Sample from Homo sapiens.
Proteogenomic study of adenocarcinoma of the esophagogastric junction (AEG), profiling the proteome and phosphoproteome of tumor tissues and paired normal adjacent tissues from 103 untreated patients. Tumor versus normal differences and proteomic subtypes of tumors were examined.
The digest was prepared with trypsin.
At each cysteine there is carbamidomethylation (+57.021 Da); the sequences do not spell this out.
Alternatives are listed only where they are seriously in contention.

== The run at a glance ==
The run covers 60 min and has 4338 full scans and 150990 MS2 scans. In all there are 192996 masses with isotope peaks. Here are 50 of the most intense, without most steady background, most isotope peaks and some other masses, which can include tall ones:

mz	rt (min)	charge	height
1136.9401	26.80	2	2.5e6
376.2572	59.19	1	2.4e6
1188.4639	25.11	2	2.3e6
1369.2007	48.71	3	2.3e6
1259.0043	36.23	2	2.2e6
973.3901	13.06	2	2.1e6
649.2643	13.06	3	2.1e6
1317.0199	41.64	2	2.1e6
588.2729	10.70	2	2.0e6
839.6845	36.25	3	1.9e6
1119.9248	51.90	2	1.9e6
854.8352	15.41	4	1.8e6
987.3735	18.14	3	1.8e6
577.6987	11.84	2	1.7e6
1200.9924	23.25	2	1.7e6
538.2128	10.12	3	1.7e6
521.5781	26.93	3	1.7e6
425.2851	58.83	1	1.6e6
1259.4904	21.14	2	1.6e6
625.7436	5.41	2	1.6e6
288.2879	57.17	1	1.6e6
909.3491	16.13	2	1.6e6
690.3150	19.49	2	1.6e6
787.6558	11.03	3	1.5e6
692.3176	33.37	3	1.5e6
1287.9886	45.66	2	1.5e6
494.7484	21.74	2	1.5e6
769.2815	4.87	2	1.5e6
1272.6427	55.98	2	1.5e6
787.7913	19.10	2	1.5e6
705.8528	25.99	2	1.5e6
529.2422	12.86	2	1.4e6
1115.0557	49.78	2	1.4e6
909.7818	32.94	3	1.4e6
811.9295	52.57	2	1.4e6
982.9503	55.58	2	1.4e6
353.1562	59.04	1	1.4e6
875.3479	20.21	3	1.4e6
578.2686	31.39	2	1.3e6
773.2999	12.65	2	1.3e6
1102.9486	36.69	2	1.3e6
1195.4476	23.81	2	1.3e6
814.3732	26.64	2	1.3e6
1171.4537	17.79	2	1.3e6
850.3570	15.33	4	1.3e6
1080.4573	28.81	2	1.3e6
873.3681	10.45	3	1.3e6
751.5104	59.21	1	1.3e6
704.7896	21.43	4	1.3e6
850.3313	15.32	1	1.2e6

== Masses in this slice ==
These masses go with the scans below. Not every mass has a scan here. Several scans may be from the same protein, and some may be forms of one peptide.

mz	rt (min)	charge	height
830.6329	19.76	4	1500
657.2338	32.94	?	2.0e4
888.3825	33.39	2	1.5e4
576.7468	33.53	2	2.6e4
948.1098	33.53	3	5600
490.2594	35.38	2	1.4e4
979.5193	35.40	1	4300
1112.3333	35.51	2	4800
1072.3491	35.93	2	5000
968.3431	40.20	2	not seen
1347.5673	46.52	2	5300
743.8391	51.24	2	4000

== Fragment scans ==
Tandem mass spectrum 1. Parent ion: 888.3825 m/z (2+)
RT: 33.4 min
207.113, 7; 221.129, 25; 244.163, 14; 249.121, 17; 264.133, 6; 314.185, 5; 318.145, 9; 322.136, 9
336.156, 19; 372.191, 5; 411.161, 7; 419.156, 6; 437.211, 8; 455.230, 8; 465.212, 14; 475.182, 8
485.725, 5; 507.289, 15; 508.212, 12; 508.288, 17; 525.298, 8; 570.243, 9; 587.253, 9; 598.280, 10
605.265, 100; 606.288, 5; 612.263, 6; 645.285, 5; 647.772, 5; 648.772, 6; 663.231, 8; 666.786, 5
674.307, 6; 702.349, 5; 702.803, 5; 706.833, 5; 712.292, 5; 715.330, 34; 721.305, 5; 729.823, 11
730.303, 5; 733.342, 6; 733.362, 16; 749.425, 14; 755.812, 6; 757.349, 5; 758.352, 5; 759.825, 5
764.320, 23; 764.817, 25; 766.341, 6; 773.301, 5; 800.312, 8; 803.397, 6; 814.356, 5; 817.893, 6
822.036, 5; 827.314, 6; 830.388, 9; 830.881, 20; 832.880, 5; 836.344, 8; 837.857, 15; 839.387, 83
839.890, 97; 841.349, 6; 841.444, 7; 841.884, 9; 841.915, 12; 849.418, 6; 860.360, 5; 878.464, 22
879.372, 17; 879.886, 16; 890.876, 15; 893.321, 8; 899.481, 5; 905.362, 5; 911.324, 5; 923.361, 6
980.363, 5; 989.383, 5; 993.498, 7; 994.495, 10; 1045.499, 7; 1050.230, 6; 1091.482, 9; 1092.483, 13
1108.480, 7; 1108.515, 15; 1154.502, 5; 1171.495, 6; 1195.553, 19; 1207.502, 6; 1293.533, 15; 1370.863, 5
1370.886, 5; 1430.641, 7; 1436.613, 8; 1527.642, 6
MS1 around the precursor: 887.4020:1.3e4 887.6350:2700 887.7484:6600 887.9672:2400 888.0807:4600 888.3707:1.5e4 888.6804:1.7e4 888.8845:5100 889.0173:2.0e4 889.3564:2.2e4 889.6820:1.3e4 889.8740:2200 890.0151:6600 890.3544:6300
ID: TFSFSDDENKPPS[Phospho]PK
How sure: 99%
Also possible: nothing close
From: Scm-like with four MBT domains protein 1 (SFMBT1, Q9UHJ3)
Peak labels: y2 at 244.16; y3 at 411.16; y4 at 508.21; y5 at 605.27; y6 at 733.36; y9 at 1091.48; y11 at 1293.53; y13 at 1527.64; y13++ at 764.32; y14++ at 837.86; b2 at 249.12; b3 at 336.16; b7 at 800.31; b10 at 1171.50; y5-H3PO4 at 507.29; y5-H2O at 587.25; y7-H3PO4 at 749.43; y7-NH3 at 830.39; y8-H3PO4 at 878.46; y9-H3PO4 at 993.50; y10-H3PO4 at 1108.52; y11-H3PO4 at 1195.55; y11-H3PO4++ at 598.28; y12-NH3++ at 712.29; y13-H3PO4++ at 715.33; y13-NH3++ at 755.81; b3-H2O at 318.15; b4-H2O at 465.21; b8-H2O at 911.32; b12-H2O++ at 674.31; b14-H3PO4++ at 766.34; a2 at 221.13; prec-H3PO4++ at 839.39; prec-H2O++ at 879.37; int. SFS at 322.14; y13++ isotope at 764.82; prec-H3PO4++ isotope at 839.89

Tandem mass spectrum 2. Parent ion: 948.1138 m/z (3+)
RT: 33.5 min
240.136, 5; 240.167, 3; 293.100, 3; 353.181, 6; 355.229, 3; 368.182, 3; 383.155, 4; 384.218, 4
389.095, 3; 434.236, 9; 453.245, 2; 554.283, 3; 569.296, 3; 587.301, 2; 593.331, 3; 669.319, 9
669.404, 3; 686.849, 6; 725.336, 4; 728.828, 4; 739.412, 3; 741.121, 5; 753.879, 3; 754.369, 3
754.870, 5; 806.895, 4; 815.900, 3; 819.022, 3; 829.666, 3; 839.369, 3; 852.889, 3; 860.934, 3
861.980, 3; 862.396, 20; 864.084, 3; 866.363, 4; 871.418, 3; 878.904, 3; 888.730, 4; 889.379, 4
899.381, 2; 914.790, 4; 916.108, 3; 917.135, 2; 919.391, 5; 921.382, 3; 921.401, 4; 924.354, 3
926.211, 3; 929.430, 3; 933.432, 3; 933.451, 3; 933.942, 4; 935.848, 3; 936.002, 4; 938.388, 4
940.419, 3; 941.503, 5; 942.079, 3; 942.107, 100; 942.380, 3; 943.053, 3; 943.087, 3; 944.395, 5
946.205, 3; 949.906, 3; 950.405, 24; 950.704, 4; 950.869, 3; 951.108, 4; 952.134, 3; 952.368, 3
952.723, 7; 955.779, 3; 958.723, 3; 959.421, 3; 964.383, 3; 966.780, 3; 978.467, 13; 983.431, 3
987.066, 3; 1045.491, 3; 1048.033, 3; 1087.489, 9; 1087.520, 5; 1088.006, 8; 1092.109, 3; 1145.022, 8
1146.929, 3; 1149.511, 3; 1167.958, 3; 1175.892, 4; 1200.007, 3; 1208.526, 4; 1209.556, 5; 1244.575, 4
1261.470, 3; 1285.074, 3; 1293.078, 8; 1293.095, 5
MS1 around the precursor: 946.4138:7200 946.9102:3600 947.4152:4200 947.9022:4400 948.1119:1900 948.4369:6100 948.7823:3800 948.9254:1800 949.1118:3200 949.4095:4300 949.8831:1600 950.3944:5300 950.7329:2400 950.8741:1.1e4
ID: EKPAQDPLY[Phospho]DVPNASGGQAGGPQRPGR
How sure: 90%
Also possible: nothing close
From: Ras and Rab interactor 1 (RIN1, Q13671)
Peak labels: y7++ at 384.22; y12++ at 569.30; y16++ at 753.88; y18++ at 860.93; y21++ at 1087.52; y22++ at 1145.02; y24++ at 1244.58; y25++ at 1293.10; y25+++ at 862.40; b6 at 669.32; b2-H2O at 240.14; prec-H2O+++ at 942.11

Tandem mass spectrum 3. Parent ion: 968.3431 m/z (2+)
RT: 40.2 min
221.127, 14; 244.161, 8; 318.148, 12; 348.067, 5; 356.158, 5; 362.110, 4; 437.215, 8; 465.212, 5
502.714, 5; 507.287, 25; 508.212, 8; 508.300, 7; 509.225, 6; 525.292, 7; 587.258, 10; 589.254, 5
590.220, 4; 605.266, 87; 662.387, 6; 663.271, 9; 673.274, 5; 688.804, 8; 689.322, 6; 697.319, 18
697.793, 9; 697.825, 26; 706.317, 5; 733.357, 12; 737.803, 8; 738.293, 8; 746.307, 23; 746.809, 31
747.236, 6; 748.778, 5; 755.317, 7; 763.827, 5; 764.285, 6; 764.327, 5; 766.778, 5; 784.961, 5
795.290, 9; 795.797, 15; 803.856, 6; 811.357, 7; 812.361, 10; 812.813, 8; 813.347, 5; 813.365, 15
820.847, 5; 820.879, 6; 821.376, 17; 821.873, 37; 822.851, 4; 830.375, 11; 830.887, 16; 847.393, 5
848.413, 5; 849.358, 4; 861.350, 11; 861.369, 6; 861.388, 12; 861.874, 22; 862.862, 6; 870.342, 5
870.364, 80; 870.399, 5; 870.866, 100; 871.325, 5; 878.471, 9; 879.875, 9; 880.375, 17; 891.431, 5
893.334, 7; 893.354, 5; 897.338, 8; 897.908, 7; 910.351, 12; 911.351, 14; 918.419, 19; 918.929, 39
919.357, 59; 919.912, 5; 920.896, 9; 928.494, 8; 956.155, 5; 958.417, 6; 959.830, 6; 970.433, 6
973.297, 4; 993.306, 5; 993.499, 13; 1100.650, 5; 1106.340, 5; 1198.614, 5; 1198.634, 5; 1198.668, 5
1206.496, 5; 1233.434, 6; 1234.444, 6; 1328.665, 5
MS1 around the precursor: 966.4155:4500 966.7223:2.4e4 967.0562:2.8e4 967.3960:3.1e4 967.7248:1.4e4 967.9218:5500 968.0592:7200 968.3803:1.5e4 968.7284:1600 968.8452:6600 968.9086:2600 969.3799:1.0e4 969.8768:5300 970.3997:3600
Relative to scan 1, this peptide measures about 159.92 Da heavier. The peaks in common include that scan's y2, y4, y5 and y6.
ID: TFS[Phospho]FS[Phospho]DDENKPPS[Phospho]PK
How sure: 60%
Also possible: T[Phospho]FSFS[Phospho]DDENKPPS[Phospho]PK (35%)
The peaks do not settle the modification site.
From: Scm-like with four MBT domains protein 1 (SFMBT1, Q9UHJ3)
Peak labels (first sequence): y2 at 244.16; y4 at 508.21; y5 at 605.27; y6 at 733.36; y7 at 847.39; y10 at 1206.50; y5-H3PO4 at 507.29; y5-H2O at 587.26; y7-NH3 at 830.38; y8-H3PO4 at 878.47; y8-H2O at 958.42; y9-H3PO4 at 993.50; y13-H3PO4++ at 795.29; b3-H3PO4 at 318.15; b4-H3PO4 at 465.21; b6-H3PO4 at 747.24; b10-H3PO4 at 1233.43; a2 at 221.13; prec-H3PO4++ at 919.36; prec-NH3++ at 959.83; int. PPS[Phospho] at 362.11; y13-H3PO4++ isotope at 795.80; b10-H3PO4 isotope at 1234.44

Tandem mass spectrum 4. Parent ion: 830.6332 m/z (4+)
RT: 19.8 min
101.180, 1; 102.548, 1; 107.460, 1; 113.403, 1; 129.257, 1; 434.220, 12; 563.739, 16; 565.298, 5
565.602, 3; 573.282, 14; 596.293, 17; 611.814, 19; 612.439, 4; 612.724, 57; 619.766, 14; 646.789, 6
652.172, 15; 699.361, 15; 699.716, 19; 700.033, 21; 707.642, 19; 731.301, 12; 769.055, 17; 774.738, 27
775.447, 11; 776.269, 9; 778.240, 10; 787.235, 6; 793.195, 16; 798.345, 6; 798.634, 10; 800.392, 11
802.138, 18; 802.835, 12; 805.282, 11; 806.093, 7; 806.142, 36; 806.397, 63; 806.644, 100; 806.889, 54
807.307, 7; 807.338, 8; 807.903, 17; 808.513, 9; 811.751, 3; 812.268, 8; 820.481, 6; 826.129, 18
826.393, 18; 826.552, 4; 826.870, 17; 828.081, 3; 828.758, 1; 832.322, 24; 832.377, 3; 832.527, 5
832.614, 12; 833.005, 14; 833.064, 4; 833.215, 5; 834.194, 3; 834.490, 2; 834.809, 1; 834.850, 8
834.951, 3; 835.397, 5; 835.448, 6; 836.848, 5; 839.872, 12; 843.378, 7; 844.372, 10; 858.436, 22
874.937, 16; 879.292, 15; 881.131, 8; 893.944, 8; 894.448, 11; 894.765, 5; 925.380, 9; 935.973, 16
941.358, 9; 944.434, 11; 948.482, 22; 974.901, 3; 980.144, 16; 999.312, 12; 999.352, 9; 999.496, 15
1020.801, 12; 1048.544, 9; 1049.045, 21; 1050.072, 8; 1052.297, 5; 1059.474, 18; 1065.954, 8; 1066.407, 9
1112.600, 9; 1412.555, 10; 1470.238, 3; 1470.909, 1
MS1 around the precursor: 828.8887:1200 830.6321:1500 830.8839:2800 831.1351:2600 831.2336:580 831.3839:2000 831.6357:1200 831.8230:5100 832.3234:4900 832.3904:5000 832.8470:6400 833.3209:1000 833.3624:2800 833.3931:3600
ID: GSAS[Phospho]PHKSS[Phospho]PQPLVATPSQHHQQQQQQIK
How sure: 55%
Also possible: GSAS[Phospho]PHKS[Phospho]SPQPLVATPSQHHQQQQQQIK (10%); GS[Phospho]ASPHKSS[Phospho]PQPLVATPSQHHQQQQQQIK (10%); GS[Phospho]AS[Phospho]PHKSSPQPLVATPSQHHQQQQQQIK (10%)
The peaks do not settle the modification site.
From: CXXC-type zinc finger protein 1 (CXXC1, Q9P0U4)
Peak labels (first sequence): y13++ at 807.90; y14++ at 858.44; y15++ at 893.94; y15+++ at 596.29; y18++ at 1048.54; y18+++ at 699.36; y19++ at 1112.60; b8 at 832.32; b9 at 999.35; b11++ at 612.72; b15++ at 802.84; b22+++ at 807.34; b27+++ at 1020.80; b11-H3PO4++ at 563.74; b16-H2O++ at 844.37; prec-H3PO4++++ at 806.14; prec-H2O++++ at 826.13; prec-NH3++++ at 826.39; prec-H3PO4++++ isotope at 806.40; prec-H3PO4++++ 2nd isotope at 806.64; prec-H3PO4++++ 3rd isotope at 806.89; y15++ isotope at 894.45; y18++ isotope at 1049.05

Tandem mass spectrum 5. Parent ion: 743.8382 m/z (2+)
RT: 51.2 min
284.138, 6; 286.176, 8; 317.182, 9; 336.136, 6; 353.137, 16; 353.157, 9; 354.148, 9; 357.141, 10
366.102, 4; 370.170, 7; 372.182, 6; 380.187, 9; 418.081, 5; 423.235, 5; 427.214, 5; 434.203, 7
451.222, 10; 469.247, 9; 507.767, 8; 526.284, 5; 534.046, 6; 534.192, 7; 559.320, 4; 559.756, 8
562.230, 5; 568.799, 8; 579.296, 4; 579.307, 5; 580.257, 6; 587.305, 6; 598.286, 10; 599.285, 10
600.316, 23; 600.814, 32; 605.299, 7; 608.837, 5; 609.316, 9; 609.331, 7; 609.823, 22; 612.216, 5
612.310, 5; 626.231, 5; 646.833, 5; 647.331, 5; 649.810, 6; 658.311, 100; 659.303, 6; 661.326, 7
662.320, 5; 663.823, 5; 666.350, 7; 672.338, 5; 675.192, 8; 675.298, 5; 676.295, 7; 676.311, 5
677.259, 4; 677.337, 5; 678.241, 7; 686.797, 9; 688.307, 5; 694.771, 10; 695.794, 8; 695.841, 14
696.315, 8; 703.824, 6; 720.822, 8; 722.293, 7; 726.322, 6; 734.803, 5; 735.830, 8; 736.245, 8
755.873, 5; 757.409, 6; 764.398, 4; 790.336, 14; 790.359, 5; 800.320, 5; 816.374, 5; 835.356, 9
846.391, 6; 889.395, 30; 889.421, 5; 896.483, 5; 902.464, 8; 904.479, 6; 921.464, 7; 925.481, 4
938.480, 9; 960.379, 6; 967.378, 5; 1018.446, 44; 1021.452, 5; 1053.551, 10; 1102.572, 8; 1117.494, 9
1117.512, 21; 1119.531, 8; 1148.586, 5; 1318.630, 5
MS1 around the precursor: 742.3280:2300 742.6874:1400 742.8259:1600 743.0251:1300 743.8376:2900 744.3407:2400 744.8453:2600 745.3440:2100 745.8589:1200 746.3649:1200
ID: GNPTVEVDLY[Phospho]TAK
How sure: 85%
Also possible: nothing close
Peak labels: y4 at 562.23; y5 at 675.30; y6 at 790.34; y7 at 889.40; y8 at 1018.45; y9 at 1117.51; y11++ at 658.31; b4 at 370.17; b5 at 469.25; b6 at 598.29; y11-NH3++ at 649.81; b5-H2O at 451.22; int. PTVE at 427.21; int. PTVEV at 526.28

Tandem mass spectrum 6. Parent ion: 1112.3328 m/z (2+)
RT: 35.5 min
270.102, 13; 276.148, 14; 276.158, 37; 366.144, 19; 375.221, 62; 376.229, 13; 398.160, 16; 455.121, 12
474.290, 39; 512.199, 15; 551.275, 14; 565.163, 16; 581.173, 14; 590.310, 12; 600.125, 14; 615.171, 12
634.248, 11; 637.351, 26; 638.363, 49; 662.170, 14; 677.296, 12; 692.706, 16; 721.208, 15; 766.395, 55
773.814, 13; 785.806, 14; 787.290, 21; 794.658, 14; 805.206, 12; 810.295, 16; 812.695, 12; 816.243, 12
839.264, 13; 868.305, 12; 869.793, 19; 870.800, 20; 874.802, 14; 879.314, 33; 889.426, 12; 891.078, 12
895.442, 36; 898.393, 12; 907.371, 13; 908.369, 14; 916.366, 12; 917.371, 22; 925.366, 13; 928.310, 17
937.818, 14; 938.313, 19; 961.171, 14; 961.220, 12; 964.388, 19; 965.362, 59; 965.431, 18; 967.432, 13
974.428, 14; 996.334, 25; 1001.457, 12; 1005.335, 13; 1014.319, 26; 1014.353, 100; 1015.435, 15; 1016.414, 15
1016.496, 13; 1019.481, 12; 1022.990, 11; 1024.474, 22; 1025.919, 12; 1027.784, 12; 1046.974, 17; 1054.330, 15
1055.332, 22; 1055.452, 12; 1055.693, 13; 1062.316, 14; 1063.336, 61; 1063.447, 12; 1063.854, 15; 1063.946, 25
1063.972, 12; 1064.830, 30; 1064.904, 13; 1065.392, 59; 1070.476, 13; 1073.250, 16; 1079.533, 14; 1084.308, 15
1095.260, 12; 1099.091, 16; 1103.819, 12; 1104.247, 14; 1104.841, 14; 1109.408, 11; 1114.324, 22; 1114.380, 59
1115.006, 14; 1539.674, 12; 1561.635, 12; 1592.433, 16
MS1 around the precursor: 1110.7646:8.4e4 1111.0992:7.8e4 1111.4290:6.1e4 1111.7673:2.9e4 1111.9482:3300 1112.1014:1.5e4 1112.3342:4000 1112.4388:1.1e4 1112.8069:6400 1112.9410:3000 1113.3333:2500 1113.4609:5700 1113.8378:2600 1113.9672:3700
ID: T[Phospho]ADSS[Phospho]S[Phospho]S[Phospho]EDEEEYVVEK
How sure: 40%
Also possible: TADS[Phospho]S[Phospho]S[Phospho]S[Phospho]EDEEEYVVEK (20%); T[Phospho]ADS[Phospho]S[Phospho]SS[Phospho]EDEEEYVVEK (10%); T[Phospho]ADS[Phospho]SS[Phospho]S[Phospho]EDEEEYVVEK (10%)
The peaks do not settle the modification site.
From: Chromobox protein homolog 5 (CBX5, P45973)
Peak labels (first sequence): y2 at 276.16; y3 at 375.22; y4 at 474.29; y5 at 637.35; y6 at 766.40; y7 at 895.44; y8 at 1024.47; b4 at 455.12; prec-H3PO4++ at 1063.34; prec-NH3++ at 1103.82

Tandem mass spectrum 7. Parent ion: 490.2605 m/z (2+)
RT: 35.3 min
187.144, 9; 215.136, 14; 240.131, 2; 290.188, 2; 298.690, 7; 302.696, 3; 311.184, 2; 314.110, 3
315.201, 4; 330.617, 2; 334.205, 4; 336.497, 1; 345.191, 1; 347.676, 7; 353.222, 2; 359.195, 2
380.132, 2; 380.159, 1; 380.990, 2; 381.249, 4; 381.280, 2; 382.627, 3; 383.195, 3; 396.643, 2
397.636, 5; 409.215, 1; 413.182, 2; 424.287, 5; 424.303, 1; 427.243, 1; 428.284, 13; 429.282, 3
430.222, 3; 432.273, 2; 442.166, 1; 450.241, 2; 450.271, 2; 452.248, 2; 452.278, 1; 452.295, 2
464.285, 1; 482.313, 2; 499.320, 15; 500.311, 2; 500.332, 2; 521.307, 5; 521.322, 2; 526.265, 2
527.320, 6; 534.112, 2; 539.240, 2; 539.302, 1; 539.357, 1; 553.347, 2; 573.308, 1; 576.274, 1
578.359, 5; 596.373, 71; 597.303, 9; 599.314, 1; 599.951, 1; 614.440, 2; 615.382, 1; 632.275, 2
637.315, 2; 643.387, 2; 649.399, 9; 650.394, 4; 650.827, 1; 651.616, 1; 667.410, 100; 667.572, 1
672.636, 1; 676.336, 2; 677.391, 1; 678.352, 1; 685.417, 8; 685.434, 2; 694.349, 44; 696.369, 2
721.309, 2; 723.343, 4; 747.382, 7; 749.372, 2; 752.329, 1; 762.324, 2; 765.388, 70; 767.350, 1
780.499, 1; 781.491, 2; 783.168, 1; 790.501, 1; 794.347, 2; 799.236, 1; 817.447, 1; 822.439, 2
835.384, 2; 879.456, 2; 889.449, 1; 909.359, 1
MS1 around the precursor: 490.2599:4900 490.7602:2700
ID: TIAPALVS[Phospho]K
How sure: 99%
Also possible: nothing close
From: Alpha-enolase (ENO1, P06733)
Peak labels: y2 at 314.11; y3 at 413.18; y4 at 526.27; y5 at 597.30; y6 at 694.35; y6++ at 347.68; y7 at 765.39; y7++ at 383.20; b2 at 215.14; y3-H3PO4 at 315.20; y4-H3PO4 at 428.28; y5-H3PO4 at 499.32; y6-H3PO4 at 596.37; y6-H2O at 676.34; y6-H3PO4++ at 298.69; y7-H3PO4 at 667.41; y7-H2O at 747.38; y7-H3PO4++ at 334.21; y8-H3PO4 at 780.50; a2 at 187.14; int. LVS[Phospho] at 380.16; int. PALV at 381.25

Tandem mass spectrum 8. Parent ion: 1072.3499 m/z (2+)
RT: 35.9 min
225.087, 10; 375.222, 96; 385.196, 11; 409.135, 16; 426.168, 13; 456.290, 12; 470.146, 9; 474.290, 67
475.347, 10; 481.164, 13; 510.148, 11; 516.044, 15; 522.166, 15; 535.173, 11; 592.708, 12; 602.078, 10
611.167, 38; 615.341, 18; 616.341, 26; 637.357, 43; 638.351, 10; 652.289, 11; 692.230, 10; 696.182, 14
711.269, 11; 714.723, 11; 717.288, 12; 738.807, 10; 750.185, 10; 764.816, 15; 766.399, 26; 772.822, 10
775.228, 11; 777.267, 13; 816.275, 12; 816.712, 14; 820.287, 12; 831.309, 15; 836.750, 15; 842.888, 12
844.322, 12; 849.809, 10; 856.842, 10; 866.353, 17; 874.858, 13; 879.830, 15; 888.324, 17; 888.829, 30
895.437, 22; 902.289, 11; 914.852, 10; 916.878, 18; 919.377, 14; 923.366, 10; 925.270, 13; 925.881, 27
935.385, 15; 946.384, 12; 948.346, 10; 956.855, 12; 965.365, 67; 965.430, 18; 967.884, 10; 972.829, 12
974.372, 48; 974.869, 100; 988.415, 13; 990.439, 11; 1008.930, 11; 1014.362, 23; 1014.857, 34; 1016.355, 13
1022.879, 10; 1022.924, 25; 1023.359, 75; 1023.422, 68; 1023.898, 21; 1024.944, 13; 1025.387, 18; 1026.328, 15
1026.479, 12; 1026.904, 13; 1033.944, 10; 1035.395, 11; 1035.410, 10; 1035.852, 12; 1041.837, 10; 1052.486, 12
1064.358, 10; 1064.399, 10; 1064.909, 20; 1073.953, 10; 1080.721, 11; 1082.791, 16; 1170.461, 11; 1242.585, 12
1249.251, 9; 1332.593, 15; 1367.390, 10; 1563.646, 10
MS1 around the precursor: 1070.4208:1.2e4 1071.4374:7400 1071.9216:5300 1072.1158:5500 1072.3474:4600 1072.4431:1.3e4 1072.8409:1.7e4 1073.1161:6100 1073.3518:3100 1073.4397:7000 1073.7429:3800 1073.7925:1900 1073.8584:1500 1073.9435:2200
ID: TADS[Phospho]S[Phospho]SS[Phospho]EDEEEYVVEK
How sure: 15%
Also possible: T[Phospho]ADSS[Phospho]SS[Phospho]EDEEEYVVEK (10%); TADSS[Phospho]S[Phospho]S[Phospho]EDEEEYVVEK (10%); TADS[Phospho]SS[Phospho]S[Phospho]EDEEEYVVEK (10%)
The peaks do not settle the modification site.
From: Chromobox protein homolog 5 (CBX5, P45973), if the peptide is right
Peak labels (first sequence): y3 at 375.22; y4 at 474.29; y5 at 637.36; y6 at 766.40; y7 at 895.44; b10 at 1249.25; y16-H3PO4++ at 972.83; b6-H3PO4 at 611.17; prec-H3PO4++ at 1023.36

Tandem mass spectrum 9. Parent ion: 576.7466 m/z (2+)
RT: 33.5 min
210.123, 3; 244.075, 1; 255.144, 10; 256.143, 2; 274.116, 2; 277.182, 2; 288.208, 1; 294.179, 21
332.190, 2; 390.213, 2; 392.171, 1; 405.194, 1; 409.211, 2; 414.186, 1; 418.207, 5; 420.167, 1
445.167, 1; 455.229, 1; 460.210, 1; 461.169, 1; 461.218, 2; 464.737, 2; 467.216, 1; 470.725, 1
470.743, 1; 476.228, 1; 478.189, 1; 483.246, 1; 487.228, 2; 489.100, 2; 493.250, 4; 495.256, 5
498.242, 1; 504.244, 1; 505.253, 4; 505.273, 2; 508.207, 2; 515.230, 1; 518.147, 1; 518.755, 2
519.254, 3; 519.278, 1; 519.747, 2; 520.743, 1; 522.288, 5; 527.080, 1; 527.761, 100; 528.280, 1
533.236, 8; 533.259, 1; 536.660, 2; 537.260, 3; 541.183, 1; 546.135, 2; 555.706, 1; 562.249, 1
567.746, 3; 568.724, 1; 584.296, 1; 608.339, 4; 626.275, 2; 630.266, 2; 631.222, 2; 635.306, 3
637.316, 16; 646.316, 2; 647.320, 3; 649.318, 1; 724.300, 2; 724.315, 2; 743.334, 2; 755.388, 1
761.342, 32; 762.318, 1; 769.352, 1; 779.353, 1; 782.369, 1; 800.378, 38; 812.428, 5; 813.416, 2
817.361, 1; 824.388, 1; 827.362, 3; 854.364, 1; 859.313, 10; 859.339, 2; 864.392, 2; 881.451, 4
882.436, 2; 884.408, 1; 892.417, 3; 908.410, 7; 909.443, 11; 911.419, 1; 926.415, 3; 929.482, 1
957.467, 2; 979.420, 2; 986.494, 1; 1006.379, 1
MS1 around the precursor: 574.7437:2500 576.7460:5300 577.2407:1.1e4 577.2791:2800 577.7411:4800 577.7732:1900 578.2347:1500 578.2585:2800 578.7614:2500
ID: S[Phospho]GKYDLDFK
How sure: 99%
Also possible: nothing close
From: Alpha-enolase (ENO1, P06733)
Peak labels: y2 at 294.18; y3 at 409.21; y4 at 522.29; y5 at 637.32; y6 at 800.38; y7++ at 464.74; y8++ at 493.25; b5 at 631.22; b7 at 859.31; b8 at 1006.38; y4-NH3 at 505.27; y6-H2O at 782.37; b3-H3PO4 at 255.14; b4-H3PO4 at 418.21; b5-H3PO4 at 533.24; b6-H3PO4 at 646.32; b7-H3PO4 at 761.34; b8-H3PO4 at 908.41; prec-H3PO4++ at 527.76; prec-H2O++ at 567.75

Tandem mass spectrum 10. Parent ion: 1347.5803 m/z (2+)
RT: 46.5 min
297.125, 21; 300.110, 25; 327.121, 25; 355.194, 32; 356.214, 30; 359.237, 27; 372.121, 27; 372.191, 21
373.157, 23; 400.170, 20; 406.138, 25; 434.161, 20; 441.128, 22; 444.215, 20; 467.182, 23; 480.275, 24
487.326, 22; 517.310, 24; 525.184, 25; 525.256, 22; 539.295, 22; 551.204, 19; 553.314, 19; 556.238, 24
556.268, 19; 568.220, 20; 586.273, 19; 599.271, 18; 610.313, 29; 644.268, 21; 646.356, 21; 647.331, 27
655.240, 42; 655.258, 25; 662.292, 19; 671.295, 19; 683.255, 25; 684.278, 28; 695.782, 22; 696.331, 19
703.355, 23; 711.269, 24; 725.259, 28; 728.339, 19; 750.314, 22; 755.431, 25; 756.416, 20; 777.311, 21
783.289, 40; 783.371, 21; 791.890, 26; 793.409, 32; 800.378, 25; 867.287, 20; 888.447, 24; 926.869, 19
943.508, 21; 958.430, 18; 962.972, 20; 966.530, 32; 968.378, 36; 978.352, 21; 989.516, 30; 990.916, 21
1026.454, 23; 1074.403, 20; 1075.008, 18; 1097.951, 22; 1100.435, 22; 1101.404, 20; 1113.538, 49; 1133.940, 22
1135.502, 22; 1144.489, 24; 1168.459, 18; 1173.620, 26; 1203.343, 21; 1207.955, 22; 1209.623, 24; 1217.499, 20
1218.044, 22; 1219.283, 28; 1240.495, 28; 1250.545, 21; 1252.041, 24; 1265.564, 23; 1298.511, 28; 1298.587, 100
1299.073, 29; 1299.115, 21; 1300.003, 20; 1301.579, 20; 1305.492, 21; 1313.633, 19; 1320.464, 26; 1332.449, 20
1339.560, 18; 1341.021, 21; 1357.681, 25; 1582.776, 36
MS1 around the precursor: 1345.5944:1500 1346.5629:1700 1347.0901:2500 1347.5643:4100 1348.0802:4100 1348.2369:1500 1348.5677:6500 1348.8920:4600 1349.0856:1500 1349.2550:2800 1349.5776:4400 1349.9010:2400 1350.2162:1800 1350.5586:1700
ID: [Acetyl]-MES[Phospho]PGESGAGSPGAPSPSSFTTGHLAR
How sure: 80%
Also possible: [Acetyl]-MESPGESGAGS[Phospho]PGAPSPSSFTTGHLAR (10%)
The peaks do not settle the modification site.
From: Ras and Rab interactor 1 (RIN1, Q13671)
Peak labels (first sequence): y3 at 359.24; y5 at 553.31; y7 at 755.43; y9 at 989.52; y11 at 1173.62; y13 at 1357.68; y16 at 1582.78; y16++ at 791.89; b24++ at 1168.46; y21-NH3++ at 962.97; y26-H2O++ at 1252.04; b3-H3PO4 at 372.12; b6-H3PO4 at 655.24; prec-H3PO4++ at 1298.59

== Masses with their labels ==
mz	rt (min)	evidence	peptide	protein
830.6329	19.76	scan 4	GSAS[Phospho]PHKSS[Phospho]PQPLVATPSQHHQQQQQQIK (site uncertain)	CXXC1
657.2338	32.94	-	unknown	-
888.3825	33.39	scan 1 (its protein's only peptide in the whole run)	TFSFSDDENKPPS[Phospho]PK	SFMBT1 (rests on one peptide)
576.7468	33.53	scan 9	S[Phospho]GKYDLDFK	ENO1
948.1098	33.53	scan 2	EKPAQDPLY[Phospho]DVPNASGGQAGGPQRPGR	RIN1
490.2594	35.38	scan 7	TIAPALVS[Phospho]K	ENO1
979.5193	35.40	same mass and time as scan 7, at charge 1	TIAPALVS[Phospho]K	ENO1
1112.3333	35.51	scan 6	T[Phospho]ADSS[Phospho]S[Phospho]S[Phospho]EDEEEYVVEK (site uncertain)	CBX5
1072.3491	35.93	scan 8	TADS[Phospho]S[Phospho]SS[Phospho]EDEEEYVVEK (only a guess)	CBX5, if the peptide is right
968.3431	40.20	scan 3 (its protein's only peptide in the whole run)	TFS[Phospho]FS[Phospho]DDENKPPS[Phospho]PK (site uncertain)	SFMBT1 (rests on one peptide)
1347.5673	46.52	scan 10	[Acetyl]-MES[Phospho]PGESGAGSPGAPSPSSFTTGHLAR (site uncertain)	RIN1
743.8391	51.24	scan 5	GNPTVEVDLY[Phospho]TAK	-

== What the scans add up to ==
- Scans 2 and 10: 2 peptides of Ras and Rab interactor 1 (RIN1, Q13671). These scans cover residues 1-54 of its 783 residues.
- Scans 7 and 9: 2 peptides of Alpha-enolase (ENO1, P06733). These scans cover residues 72-80 and 254-262 of its 434 residues.